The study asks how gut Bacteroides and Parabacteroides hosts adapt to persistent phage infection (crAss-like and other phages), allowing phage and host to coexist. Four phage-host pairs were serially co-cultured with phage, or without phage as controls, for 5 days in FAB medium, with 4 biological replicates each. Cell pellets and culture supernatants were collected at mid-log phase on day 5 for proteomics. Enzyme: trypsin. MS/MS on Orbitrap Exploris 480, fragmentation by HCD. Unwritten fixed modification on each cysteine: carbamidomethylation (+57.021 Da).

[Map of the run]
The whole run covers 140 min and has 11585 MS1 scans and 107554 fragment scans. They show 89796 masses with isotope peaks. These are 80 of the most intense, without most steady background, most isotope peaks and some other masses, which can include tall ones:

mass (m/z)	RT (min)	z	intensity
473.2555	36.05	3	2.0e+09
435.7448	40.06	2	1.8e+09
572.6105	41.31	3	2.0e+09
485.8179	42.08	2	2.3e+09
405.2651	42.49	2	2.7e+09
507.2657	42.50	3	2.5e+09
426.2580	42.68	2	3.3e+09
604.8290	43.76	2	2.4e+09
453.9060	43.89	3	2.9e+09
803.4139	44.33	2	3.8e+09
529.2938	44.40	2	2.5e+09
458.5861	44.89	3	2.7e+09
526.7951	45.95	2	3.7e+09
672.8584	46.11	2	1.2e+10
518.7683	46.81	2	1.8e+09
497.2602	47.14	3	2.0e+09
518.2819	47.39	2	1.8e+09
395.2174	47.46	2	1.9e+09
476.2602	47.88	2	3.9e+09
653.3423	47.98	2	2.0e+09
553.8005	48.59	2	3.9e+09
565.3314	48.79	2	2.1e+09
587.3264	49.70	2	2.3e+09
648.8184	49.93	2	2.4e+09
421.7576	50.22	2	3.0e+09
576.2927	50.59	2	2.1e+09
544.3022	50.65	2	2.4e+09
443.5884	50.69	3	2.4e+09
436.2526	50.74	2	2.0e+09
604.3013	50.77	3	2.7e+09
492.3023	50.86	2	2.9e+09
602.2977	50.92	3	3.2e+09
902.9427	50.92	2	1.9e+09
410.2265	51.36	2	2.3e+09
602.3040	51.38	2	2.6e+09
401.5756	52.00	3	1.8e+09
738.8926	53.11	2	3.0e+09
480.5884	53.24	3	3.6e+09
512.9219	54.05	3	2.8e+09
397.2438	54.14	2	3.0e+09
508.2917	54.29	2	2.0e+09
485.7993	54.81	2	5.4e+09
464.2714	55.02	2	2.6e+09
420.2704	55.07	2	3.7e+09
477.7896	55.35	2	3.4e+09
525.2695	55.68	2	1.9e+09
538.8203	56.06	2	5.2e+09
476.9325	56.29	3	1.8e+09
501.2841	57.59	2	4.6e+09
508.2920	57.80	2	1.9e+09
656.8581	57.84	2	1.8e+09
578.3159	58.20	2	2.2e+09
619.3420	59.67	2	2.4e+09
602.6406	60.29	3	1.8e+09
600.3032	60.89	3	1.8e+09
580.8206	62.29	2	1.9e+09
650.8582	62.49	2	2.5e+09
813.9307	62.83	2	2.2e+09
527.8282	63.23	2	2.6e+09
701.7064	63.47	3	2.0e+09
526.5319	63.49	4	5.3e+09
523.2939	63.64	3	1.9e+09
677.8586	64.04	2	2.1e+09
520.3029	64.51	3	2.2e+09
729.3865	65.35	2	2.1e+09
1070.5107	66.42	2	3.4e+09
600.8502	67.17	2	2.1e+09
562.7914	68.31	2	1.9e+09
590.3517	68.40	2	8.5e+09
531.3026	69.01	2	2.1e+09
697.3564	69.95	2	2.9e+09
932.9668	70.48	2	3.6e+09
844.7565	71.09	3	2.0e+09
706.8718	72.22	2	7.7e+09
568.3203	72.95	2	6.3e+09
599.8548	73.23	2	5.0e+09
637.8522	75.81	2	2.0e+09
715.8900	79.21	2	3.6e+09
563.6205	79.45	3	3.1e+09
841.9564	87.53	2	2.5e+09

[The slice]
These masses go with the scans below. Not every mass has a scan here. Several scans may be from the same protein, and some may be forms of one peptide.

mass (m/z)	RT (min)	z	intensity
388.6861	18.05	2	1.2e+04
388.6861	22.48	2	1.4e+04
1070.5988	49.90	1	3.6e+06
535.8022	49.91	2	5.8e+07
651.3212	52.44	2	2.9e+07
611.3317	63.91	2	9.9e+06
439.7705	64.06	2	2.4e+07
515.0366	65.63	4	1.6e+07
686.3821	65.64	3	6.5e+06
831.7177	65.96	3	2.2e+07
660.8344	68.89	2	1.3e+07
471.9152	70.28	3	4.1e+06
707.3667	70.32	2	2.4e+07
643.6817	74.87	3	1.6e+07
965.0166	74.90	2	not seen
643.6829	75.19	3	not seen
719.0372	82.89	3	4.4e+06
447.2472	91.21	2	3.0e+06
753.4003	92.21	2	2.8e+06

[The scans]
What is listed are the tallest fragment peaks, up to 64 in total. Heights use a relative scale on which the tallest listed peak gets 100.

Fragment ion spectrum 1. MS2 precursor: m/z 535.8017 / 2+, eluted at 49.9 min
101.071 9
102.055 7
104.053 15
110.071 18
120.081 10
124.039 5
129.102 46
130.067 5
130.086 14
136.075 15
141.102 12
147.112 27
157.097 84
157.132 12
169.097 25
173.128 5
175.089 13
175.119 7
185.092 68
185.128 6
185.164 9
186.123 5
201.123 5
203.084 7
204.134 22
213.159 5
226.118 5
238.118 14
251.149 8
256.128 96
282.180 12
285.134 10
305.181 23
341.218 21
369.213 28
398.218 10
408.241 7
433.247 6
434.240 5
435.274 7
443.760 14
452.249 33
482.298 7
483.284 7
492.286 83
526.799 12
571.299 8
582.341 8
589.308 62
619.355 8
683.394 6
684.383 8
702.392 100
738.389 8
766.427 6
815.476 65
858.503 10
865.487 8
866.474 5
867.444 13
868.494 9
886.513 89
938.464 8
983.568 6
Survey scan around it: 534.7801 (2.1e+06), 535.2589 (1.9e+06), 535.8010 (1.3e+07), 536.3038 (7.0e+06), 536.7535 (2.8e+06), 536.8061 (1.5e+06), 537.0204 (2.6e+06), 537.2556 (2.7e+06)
Peptide: SPAIIHFTGK [firm, 99%]
Source protein: Glycosyltransferase family 8 protein (DWZ95_00230, A0A415NFK6, Bacteroides intestinalis)
Ion assignments:
147.112	y_1
204.134	y_2
305.181	y_3
452.249	y_4
589.308	y_5
702.392	y_6
815.476	y_7
408.241	y_7 2+
886.513	y_8
443.760	y_8 2+
983.568	y_9
492.286	y_9 2+
185.092	b_2
256.128	b_3
369.213	b_4
482.298	b_5
619.355	b_6
766.427	b_7
434.240	b_8 2+
129.102	y_1-H2O
130.086	y_1-NH3
186.123	y_2-H2O
571.299	y_5-H2O
684.383	y_6-H2O
868.494	y_8-H2O
483.284	y_9-H2O 2+
238.118	b_3-H2O
157.097	a_2
341.218	a_4
526.799	prec-H2O 2+
141.102	int. PA-CO
157.132	int. AI-CO
169.097	int. PA
185.128	int. AI
251.149	int. IH
282.180	int. PAI
285.134	int. HF
398.218	int. IHF
435.274	int. AIIH
110.071	Imm-H
120.081	Imm-F

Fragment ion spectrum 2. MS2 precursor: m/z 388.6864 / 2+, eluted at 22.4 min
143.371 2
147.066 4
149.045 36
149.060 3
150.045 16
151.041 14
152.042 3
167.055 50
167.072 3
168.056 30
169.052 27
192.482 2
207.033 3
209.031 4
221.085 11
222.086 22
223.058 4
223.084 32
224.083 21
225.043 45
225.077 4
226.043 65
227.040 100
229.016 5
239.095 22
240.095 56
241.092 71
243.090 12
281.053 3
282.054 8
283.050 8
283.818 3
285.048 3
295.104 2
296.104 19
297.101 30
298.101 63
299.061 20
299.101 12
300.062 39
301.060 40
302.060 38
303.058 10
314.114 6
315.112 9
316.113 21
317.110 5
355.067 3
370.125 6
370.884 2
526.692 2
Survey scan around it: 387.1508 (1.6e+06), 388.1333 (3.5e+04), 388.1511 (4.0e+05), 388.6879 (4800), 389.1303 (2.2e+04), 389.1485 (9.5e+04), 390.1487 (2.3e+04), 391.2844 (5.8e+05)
Peptide: EADSLLE [speculative, 25%]; else EADSLIE [speculative, 25%]
Source protein: PA14 domain-containing protein (PDLFYP31_03957, A0A6N3HI20, Parabacteroides distasonis), if the peptide is right
Ion assignments for the first candidate:
316.113	b_3
298.101	b_3-H2O

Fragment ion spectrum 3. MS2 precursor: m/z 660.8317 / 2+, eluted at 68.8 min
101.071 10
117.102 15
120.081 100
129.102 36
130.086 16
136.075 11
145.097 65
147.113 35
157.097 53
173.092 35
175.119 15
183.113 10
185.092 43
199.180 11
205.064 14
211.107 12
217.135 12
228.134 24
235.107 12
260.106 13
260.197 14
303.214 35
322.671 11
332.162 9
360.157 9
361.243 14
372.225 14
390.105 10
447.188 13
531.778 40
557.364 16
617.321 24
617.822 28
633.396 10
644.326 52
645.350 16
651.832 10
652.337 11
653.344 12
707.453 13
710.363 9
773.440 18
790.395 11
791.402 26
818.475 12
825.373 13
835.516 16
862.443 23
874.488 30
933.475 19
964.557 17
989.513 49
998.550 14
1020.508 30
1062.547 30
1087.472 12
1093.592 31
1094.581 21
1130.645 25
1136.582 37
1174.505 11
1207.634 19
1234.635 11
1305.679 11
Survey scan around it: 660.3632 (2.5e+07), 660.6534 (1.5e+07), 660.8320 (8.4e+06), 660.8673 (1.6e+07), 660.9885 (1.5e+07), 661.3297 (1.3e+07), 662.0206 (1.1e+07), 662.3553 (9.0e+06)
Peptide: SPFDTESPVTLK [good, 90%]
Source protein: Glycosyltransferase family 8 protein (DWZ95_00230, A0A415NFK6, Bacteroides intestinalis)
Ion assignments:
147.113	y_1
260.197	y_2
361.243	y_3
557.364	y_5
773.440	y_7
874.488	y_8
989.513	y_9
1136.582	y_10
617.321	y_11 2+
185.092	b_2
332.162	b_3
447.188	b_4
129.102	y_1-H2O
130.086	y_1-NH3
157.097	a_2
651.832	prec-H2O 2+
360.157	int. PFD
120.081	Imm-F
617.822	y_11 2+ isotope
652.337	prec-H2O 2+ isotope
Likely co-fragmented peptide: TANDCIATLSAAFPEDKR [z=3] - b_2 173.092, y_1 175.119, y_2 303.214, y_6 791.402, y_7 862.443, y_8 933.475, y_9 1020.508, y_11 1234.635, y_12 1305.679

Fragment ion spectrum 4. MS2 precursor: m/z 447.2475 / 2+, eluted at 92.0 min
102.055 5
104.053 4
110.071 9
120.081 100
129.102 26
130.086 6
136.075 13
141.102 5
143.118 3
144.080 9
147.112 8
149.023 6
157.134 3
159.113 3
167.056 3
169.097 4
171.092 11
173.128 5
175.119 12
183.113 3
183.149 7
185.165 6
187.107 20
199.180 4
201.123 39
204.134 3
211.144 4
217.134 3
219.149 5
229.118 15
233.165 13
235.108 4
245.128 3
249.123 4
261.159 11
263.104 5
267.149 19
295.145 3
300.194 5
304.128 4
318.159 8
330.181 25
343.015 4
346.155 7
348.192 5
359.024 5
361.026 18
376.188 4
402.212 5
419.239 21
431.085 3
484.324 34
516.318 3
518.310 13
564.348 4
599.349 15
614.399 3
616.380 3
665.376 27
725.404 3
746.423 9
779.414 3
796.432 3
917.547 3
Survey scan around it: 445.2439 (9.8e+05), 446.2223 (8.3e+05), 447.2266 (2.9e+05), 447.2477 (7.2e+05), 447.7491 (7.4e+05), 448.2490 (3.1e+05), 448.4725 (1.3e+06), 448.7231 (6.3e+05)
Peptide: DLFVPFR [good, 85%]
Source protein: GntR family transcriptional regulator (BILFYP9_04393, A0A6N2X8G0, Bacteroides intestinalis)
Ion assignments:
175.119	y_1
419.239	y_3
518.310	y_4
665.376	y_5
229.118	b_2
376.188	b_3
402.212	y_3-NH3
201.123	a_2
348.192	a_3
120.081	Imm-F

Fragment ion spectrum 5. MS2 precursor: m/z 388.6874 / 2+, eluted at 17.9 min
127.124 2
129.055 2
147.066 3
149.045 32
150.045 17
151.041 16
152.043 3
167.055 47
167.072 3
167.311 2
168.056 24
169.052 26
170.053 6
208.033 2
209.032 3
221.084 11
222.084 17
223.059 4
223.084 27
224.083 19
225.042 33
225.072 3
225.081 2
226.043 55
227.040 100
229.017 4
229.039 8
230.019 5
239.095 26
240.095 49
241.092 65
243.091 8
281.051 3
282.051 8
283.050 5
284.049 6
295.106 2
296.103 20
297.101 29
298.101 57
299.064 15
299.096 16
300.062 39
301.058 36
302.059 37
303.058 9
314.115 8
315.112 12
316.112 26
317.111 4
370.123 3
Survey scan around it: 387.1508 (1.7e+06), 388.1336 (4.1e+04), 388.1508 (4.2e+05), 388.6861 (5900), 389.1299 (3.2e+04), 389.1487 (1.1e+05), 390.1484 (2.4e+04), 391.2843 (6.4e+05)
Peptide: EADSLLE [speculative, 25%]; else EADSLIE [speculative, 25%]
Source protein: PA14 domain-containing protein (PDLFYP31_03957, A0A6N3HI20, Parabacteroides distasonis), if the peptide is right
Ion assignments for the first candidate:
316.112	b_3
298.101	b_3-H2O

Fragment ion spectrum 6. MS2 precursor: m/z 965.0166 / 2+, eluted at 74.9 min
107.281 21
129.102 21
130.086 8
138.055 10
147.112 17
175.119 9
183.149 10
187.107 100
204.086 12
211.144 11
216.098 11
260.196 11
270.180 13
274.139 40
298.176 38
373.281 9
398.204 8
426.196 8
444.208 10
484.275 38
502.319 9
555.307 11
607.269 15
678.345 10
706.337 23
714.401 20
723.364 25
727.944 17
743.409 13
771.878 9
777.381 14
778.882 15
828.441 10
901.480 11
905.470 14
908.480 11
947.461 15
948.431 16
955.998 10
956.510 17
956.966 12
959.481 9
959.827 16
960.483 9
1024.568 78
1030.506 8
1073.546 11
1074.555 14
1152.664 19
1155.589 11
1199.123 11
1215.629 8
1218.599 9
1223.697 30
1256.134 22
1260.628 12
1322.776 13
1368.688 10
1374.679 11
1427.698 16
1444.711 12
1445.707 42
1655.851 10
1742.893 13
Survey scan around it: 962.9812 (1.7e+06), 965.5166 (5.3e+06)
Peptide: LGASDYVAKPVNPDELLK [firm, 99%]
Source protein: Sigma-54-dependent Fis family transcriptional regulator (DWX27_10735, A0A3E4KPB8, Bacteroides intestinalis)
Ion assignments:
147.112	y_1
260.196	y_2
373.281	y_3
502.319	y_4
714.401	y_6
828.441	y_7
1024.568	y_9
1152.664	y_10
1223.697	y_11
1322.776	y_12
743.409	y_13 2+
908.480	y_17 2+
444.208	b_5
607.269	b_6
706.337	b_7
777.381	b_8
905.470	b_9
1215.629	b_12
1427.698	b_14
778.882	b_15 2+
129.102	y_1-H2O
130.086	y_1-NH3
426.196	b_5-H2O
678.345	a_7
955.998	prec-H2O 2+
956.510	prec-NH3 2+
216.098	int. GAS

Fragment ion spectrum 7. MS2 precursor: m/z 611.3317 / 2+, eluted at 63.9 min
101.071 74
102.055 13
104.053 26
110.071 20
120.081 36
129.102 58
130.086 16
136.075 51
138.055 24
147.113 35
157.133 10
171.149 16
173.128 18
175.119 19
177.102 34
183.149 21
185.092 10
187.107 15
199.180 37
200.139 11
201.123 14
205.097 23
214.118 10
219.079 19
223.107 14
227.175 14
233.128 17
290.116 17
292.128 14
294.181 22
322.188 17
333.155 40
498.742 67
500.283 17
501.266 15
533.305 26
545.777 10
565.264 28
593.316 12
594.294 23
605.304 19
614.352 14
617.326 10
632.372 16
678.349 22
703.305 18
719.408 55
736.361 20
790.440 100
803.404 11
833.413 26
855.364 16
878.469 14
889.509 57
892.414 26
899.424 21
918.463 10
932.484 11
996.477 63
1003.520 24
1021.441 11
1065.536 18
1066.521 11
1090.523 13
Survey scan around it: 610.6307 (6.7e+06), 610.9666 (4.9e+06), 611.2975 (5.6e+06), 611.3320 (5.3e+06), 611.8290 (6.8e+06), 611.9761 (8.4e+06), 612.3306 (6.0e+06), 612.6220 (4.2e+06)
Peptide: GFQVASVSSIAR [firm, 99%]
Source protein: Sigma-54-dependent Fis family transcriptional regulator (DWX27_10735, A0A3E4KPB8, Bacteroides intestinalis)
Ion assignments:
175.119	y_1
533.305	y_5
632.372	y_6
719.408	y_7
790.440	y_8
889.509	y_9
205.097	b_2
333.155	b_3
500.283	y_10-H2O 2+
177.102	a_2
101.071	Imm-Q
120.081	Imm-F
Likely co-fragmented peptide: AM[Oxidation]AVEVPADFR [z=2] - b_2 219.079, b_3 290.116, y_2 322.188, y_5 605.304, y_7 833.413, y_8 932.484, y_9 1003.520

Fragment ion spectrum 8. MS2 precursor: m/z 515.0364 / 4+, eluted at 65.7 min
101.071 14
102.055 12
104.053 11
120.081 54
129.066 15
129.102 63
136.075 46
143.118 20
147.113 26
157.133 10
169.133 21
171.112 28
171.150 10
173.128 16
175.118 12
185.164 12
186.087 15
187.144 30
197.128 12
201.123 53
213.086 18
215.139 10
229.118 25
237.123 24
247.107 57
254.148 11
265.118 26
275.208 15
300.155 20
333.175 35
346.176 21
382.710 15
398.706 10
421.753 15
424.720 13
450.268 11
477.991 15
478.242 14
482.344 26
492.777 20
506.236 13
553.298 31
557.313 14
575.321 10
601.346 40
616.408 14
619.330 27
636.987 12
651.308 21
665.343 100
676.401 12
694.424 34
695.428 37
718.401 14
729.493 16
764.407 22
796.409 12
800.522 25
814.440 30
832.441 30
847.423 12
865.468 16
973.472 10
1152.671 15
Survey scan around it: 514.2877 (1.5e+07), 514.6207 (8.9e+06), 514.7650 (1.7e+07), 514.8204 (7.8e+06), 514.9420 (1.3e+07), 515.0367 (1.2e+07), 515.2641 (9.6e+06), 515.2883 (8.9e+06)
Peptide: LGASDYVAKPVNPDELLKK [good, 90%]
Source protein: Sigma-54-dependent Fis family transcriptional regulator (DWX27_10735, A0A3E4KPB8, Bacteroides intestinalis)
Ion assignments:
147.113	y_1
275.208	y_2
421.753	y_7 2+
1152.671	y_10
676.401	y_12 2+
171.112	b_2
129.102	y_1-H2O
143.118	a_2
102.055	Imm-E
136.075	Imm-Y

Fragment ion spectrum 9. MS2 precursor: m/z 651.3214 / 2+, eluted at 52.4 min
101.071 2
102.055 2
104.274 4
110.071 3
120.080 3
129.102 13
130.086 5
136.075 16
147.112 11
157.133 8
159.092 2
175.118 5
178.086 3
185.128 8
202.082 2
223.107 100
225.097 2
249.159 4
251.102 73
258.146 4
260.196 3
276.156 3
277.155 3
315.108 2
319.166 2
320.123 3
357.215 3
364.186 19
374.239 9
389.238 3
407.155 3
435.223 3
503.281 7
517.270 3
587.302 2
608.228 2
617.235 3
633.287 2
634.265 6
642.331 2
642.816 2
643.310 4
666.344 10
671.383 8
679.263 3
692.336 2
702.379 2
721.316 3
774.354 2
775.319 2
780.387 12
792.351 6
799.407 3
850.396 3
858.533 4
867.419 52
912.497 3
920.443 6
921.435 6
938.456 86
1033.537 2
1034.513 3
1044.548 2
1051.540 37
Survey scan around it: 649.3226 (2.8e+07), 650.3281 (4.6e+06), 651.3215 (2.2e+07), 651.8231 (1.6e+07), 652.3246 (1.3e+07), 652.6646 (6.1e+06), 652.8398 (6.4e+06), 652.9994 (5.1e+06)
Peptide: SYIASNYENIK [firm, 99%]
Source protein: Glycosyltransferase family 8 protein (DWZ95_00230, A0A415NFK6, Bacteroides intestinalis)
Ion assignments:
147.112	y_1
260.196	y_2
374.239	y_3
503.281	y_4
666.344	y_5
780.387	y_6
867.419	y_7
938.456	y_8
1051.540	y_9
251.102	b_2
364.186	b_3
435.223	b_4
129.102	y_1-H2O
130.086	y_1-NH3
357.215	y_3-NH3
850.396	y_7-NH3
920.443	y_8-H2O
921.435	y_8-NH3
1033.537	y_9-H2O
1034.513	y_9-NH3
517.270	y_9-H2O 2+
223.107	a_2
157.133	int. IA-CO
185.128	int. IA
202.082	int. SN
249.159	int. YI-CO
277.155	int. YI
407.155	int. NYE
102.055	Imm-E
136.075	Imm-Y

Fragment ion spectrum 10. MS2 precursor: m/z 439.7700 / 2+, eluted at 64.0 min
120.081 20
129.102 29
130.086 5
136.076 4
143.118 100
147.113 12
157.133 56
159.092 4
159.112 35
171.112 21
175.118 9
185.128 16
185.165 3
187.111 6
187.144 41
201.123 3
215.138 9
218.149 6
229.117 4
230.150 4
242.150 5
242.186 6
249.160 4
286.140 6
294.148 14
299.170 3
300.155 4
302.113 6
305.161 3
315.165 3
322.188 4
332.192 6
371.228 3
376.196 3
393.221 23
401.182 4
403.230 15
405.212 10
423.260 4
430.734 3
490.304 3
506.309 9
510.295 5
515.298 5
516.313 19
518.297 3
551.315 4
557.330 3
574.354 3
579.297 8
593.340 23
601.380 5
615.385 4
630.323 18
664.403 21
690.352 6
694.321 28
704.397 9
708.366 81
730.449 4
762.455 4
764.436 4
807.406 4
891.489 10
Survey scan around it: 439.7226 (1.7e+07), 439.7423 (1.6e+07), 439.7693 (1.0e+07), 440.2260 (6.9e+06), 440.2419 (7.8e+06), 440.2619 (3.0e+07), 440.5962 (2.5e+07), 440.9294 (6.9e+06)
Peptide: TLLQYIK [fair, 65%]
Source protein: GntR family transcriptional regulator (BILFYP9_04393, A0A6N2X8G0, Bacteroides intestinalis), if the peptide is right
Ion assignments:
147.113	y_1
423.260	y_3
551.315	y_4
664.403	y_5
215.138	b_2
129.102	y_1-H2O
130.086	y_1-NH3
242.186	y_2-H2O
187.144	a_2
136.076	Imm-Y
Likely co-fragmented peptide: GIDSLAFR [z=2] - b_2 171.112, y_1 175.118, b_3 286.140, y_2 322.188, y_3 393.221, y_4 506.309, y_5 593.340, y_6 708.366

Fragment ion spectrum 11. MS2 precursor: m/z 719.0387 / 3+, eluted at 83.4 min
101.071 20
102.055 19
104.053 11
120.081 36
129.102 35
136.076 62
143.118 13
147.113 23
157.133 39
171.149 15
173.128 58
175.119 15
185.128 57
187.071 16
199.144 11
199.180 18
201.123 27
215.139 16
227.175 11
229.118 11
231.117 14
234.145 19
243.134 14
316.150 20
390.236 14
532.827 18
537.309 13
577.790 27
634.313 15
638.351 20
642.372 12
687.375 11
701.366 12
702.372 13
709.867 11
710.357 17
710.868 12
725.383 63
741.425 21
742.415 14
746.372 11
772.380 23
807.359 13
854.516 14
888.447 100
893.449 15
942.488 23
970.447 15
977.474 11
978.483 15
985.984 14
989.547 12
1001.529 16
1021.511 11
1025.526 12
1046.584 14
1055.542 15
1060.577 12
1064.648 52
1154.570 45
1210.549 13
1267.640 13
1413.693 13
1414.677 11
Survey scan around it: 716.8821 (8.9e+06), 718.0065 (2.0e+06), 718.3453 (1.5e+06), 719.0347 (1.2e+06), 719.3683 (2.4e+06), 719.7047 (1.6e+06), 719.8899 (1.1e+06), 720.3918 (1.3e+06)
Peptide: IALNDKSPADEIYSTFGVSK [firm, 99%]
Source protein: GntR family transcriptional regulator (BILFYP9_04393, A0A6N2X8G0, Bacteroides intestinalis)
Ion assignments:
147.113	y_1
234.145	y_2
390.236	y_4
537.309	y_5
638.351	y_6
725.383	y_7
888.447	y_8
1001.529	y_9
1413.693	y_13
985.984	y_18 2+
1021.511	y_19 2+
185.128	b_2
742.415	b_7
1025.526	b_10
1154.570	b_11
577.790	b_11 2+
129.102	y_1-H2O
977.474	y_18-NH3 2+
157.133	a_2
187.071	int. AD
215.139	int. EI-CO
243.134	int. EI
102.055	Imm-E
120.081	Imm-F
136.076	Imm-Y

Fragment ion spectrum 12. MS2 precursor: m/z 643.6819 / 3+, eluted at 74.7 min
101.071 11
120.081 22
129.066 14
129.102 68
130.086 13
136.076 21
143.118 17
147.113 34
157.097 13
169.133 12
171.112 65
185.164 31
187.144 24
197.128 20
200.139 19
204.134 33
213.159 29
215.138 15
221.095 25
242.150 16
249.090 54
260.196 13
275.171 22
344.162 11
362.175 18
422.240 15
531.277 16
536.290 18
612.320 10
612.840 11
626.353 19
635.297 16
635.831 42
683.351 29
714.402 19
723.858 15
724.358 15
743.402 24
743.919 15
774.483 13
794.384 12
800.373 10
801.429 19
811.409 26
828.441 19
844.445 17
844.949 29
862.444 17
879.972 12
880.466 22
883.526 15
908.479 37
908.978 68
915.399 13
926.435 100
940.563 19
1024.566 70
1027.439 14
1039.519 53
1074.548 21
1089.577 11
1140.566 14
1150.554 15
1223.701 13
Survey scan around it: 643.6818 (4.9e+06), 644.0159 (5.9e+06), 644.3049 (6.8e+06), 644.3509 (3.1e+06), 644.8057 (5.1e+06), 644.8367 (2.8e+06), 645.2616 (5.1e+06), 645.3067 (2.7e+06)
Same neutral mass as scan 6, at another charge and at about the same time. The peaks in common include that scan's y_1, y_2, y_6, y_7, y_9, y_11 and y_17 2+.
Peptide: LGASDYVAKPVNPDELLK [firm, 99%]
Source protein: Sigma-54-dependent Fis family transcriptional regulator (DWX27_10735, A0A3E4KPB8, Bacteroides intestinalis)
Ion assignments:
147.113	y_1
260.196	y_2
187.144	y_3 2+
714.402	y_6
828.441	y_7
1024.566	y_9
1223.701	y_11
844.445	y_15 2+
879.972	y_16 2+
908.479	y_17 2+
171.112	b_2
242.150	b_3
129.102	y_1-H2O
130.086	y_1-NH3
143.118	a_2
136.076	Imm-Y
844.949	y_15 2+ isotope
880.466	y_16 2+ isotope
908.978	y_17 2+ isotope
Likely co-fragmented peptide: M[Oxidation]TIDQFNFAGK [z=2] - y_2 204.134, b_2 249.090, y_3 275.171, b_3 362.175, y_4 422.240, y_6 683.351, y_7 811.409, y_8 926.435, y_9 1039.519, y_10 1140.566

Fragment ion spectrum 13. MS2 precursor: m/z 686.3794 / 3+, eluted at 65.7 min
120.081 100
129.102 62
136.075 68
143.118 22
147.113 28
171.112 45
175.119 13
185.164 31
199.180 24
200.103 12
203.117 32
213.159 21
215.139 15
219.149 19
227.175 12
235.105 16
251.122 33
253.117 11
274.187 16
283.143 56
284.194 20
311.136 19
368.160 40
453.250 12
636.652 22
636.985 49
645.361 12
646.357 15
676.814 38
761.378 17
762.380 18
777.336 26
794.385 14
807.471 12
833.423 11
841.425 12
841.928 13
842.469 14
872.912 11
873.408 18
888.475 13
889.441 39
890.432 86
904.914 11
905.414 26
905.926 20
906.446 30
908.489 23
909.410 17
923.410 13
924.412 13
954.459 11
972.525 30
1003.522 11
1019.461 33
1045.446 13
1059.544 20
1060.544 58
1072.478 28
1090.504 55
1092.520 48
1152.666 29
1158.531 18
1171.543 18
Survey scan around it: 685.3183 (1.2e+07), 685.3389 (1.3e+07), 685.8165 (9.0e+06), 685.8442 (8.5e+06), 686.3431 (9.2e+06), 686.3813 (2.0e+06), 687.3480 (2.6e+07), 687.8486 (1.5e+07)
Same neutral mass as scan 8, at another charge and at about the same time. Shared peaks include that scan's b_2, y_1 and y_10.
Peptide: LGASDYVAKPVNPDELLKK [good, 90%]
Source protein: Sigma-54-dependent Fis family transcriptional regulator (DWX27_10735, A0A3E4KPB8, Bacteroides intestinalis)
Ion assignments:
147.113	y_1
1152.666	y_10
807.471	y_14 2+
908.489	y_16 2+
972.525	y_18 2+
171.112	b_2
129.102	y_1-H2O
143.118	a_2
136.075	Imm-Y
Likely co-fragmented peptide: FYGLGADGTVGANK [z=2] - b_2 311.136, b_3 368.160, y_8 761.378, y_10 889.441, y_12 1059.544

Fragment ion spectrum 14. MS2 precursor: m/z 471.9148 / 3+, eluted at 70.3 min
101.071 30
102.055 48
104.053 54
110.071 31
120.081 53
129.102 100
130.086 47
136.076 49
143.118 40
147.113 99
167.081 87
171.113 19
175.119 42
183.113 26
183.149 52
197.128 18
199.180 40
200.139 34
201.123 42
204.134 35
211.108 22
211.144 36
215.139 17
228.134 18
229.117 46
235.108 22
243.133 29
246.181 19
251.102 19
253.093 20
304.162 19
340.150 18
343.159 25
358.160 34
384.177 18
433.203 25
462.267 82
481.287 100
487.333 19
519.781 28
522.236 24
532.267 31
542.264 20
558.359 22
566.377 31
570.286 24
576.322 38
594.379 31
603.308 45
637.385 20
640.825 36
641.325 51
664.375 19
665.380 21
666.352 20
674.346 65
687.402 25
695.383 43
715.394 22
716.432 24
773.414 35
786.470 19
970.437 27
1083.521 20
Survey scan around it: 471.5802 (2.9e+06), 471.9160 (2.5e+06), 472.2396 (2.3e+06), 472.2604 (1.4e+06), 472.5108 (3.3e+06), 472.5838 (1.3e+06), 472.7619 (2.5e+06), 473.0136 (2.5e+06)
Peptide: NIDNIAVAAVEER [firm, 99%]
Source protein: Glycosyltransferase family 8 protein (DWZ95_00230, A0A415NFK6, Bacteroides intestinalis)
Ion assignments:
175.119	y_1
304.162	y_2
433.203	y_3
532.267	y_4
603.308	y_5
674.346	y_6
773.414	y_7
228.134	b_2
343.159	b_3
570.286	b_5
641.325	b_6
211.108	b_2-NH3
200.139	a_2
102.055	Imm-E
Likely co-fragmented peptide: RIPNLPIICDPSHIGGK [z=4] - y_1 147.113, y_2 204.134, b_4 481.287, y_7 695.383, y_9 970.437, y_10 1083.521

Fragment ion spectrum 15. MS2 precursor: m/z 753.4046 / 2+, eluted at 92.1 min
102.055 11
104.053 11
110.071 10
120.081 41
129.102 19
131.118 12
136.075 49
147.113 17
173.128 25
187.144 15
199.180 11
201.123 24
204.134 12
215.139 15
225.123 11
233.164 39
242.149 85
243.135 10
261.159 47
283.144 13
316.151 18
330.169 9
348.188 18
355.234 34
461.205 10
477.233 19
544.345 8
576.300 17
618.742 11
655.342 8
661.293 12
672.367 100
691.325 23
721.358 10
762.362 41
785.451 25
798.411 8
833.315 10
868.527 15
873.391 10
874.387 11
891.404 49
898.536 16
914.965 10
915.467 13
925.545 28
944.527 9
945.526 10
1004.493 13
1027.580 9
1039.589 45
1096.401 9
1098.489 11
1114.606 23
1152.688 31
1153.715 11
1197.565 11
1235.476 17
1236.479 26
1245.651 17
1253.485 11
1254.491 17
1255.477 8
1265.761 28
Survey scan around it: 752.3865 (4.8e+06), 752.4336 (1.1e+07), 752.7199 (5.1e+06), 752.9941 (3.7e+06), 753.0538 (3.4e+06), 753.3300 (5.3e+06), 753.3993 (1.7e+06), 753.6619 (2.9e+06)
Peptide: LFMSELIPSNINK [firm, 99%]
Source protein: Glycosyltransferase family 8 protein (DWZ95_00230, A0A415NFK6, Bacteroides intestinalis)
Ion assignments:
147.113	y_1
672.367	y_6
785.451	y_7
898.536	y_8
1027.580	y_9
1114.606	y_10
261.159	b_2
721.358	b_6
1245.651	b_11
129.102	y_1-H2O
655.342	y_6-NH3
233.164	a_2
461.205	int. MSEL
102.055	Imm-E
104.053	Imm-M
120.081	Imm-F
Likely co-fragmented peptide: YDTMHGQFDGTIEADVENSK [z=3] - y_3 348.188, y_4 477.233, y_5 576.300, y_6 691.325, y_7 762.362, y_8 891.404, y_9 1004.493, b_11 1253.485

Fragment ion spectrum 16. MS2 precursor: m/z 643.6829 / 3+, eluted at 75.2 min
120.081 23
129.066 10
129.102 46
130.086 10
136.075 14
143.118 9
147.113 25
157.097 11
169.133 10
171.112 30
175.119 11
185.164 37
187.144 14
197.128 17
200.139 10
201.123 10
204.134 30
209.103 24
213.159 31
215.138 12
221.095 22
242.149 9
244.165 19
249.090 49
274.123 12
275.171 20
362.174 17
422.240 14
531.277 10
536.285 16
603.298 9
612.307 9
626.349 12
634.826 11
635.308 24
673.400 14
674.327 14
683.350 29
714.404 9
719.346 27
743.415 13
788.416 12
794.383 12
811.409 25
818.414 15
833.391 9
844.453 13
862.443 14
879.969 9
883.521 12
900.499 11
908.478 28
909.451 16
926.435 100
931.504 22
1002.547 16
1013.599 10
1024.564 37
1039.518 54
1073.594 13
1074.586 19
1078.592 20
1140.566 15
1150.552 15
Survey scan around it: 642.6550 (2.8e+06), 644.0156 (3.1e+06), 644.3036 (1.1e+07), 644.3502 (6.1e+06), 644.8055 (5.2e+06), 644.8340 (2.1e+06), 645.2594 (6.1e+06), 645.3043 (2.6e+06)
Same precursor as scan 12 and at about the same time. The peaks in common include scan 12's b_3, y_1, y_3 2+, y_6, y_9, y_15 2+, y_16 2+ and y_17 2+.
Peptide: LGASDYVAKPVNPDELLK [good, 90%]
Source protein: Sigma-54-dependent Fis family transcriptional regulator (DWX27_10735, A0A3E4KPB8, Bacteroides intestinalis)
Ion assignments:
147.113	y_1
187.144	y_3 2+
714.404	y_6
1024.564	y_9
743.415	y_13 2+
844.453	y_15 2+
879.969	y_16 2+
908.478	y_17 2+
171.112	b_2
242.149	b_3
129.102	y_1-H2O
130.086	y_1-NH3
143.118	a_2
136.075	Imm-Y
Likely co-fragmented peptide: M[Oxidation]TIDQFNFAGK [z=2] - y_2 204.134, b_2 249.090, y_3 275.171, b_3 362.174, y_4 422.240, y_5 536.285, y_6 683.350, y_7 811.409, y_8 926.435, y_9 1039.518, y_10 1140.566

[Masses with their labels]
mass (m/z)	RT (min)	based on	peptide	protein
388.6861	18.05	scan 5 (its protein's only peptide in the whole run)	EADSLLE (only a guess)	PA14 domain-containing protein (A0A6N3HI20), if the peptide is right (rests on one peptide)
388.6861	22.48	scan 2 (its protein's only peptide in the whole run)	EADSLLE (only a guess)	PA14 domain-containing protein (A0A6N3HI20), if the peptide is right (rests on one peptide)
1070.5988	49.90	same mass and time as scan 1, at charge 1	SPAIIHFTGK	Glycosyltransferase family 8 protein (A0A415NFK6)
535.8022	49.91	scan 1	SPAIIHFTGK	Glycosyltransferase family 8 protein (A0A415NFK6)
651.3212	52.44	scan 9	SYIASNYENIK	Glycosyltransferase family 8 protein (A0A415NFK6)
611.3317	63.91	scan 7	GFQVASVSSIAR	Sigma-54-dependent Fis family transcriptional regulator (A0A3E4KPB8)
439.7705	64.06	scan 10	TLLQYIK (uncertain)	GntR family transcriptional regulator (A0A6N2X8G0), if the peptide is right
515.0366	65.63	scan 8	LGASDYVAKPVNPDELLKK	Sigma-54-dependent Fis family transcriptional regulator (A0A3E4KPB8)
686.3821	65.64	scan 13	LGASDYVAKPVNPDELLKK	Sigma-54-dependent Fis family transcriptional regulator (A0A3E4KPB8)
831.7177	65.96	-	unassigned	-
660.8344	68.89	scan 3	SPFDTESPVTLK	Glycosyltransferase family 8 protein (A0A415NFK6)
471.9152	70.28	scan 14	NIDNIAVAAVEER	Glycosyltransferase family 8 protein (A0A415NFK6)
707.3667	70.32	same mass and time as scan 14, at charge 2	NIDNIAVAAVEER	Glycosyltransferase family 8 protein (A0A415NFK6)
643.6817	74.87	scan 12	LGASDYVAKPVNPDELLK	Sigma-54-dependent Fis family transcriptional regulator (A0A3E4KPB8)
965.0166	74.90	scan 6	LGASDYVAKPVNPDELLK	Sigma-54-dependent Fis family transcriptional regulator (A0A3E4KPB8)
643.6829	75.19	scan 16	LGASDYVAKPVNPDELLK	Sigma-54-dependent Fis family transcriptional regulator (A0A3E4KPB8)
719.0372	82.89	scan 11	IALNDKSPADEIYSTFGVSK	GntR family transcriptional regulator (A0A6N2X8G0)
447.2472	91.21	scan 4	DLFVPFR	GntR family transcriptional regulator (A0A6N2X8G0)
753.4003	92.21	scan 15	LFMSELIPSNINK	Glycosyltransferase family 8 protein (A0A415NFK6)

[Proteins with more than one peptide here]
- Scans 1, 3, 9, 14 and 15: 5 peptides of Glycosyltransferase family 8 protein (DWZ95_00230, A0A415NFK6, Bacteroides intestinalis). These scans cover residues 90-102, 123-147, 178-188 and 237-246 of its 301 residues.
- Scans 4 and 11: 2 peptides of GntR family transcriptional regulator (BILFYP9_04393, A0A6N2X8G0, Bacteroides intestinalis). These scans cover residues 96-102 and 232-251 of its 282 residues. Scan 10 may belong here too.
- Scans 6, 7, 8, 12, 13 and 16: 3 peptides of Sigma-54-dependent Fis family transcriptional regulator (DWX27_10735, A0A3E4KPB8, Bacteroides intestinalis). These scans cover residues 25-36 and 94-112 of its 473 residues.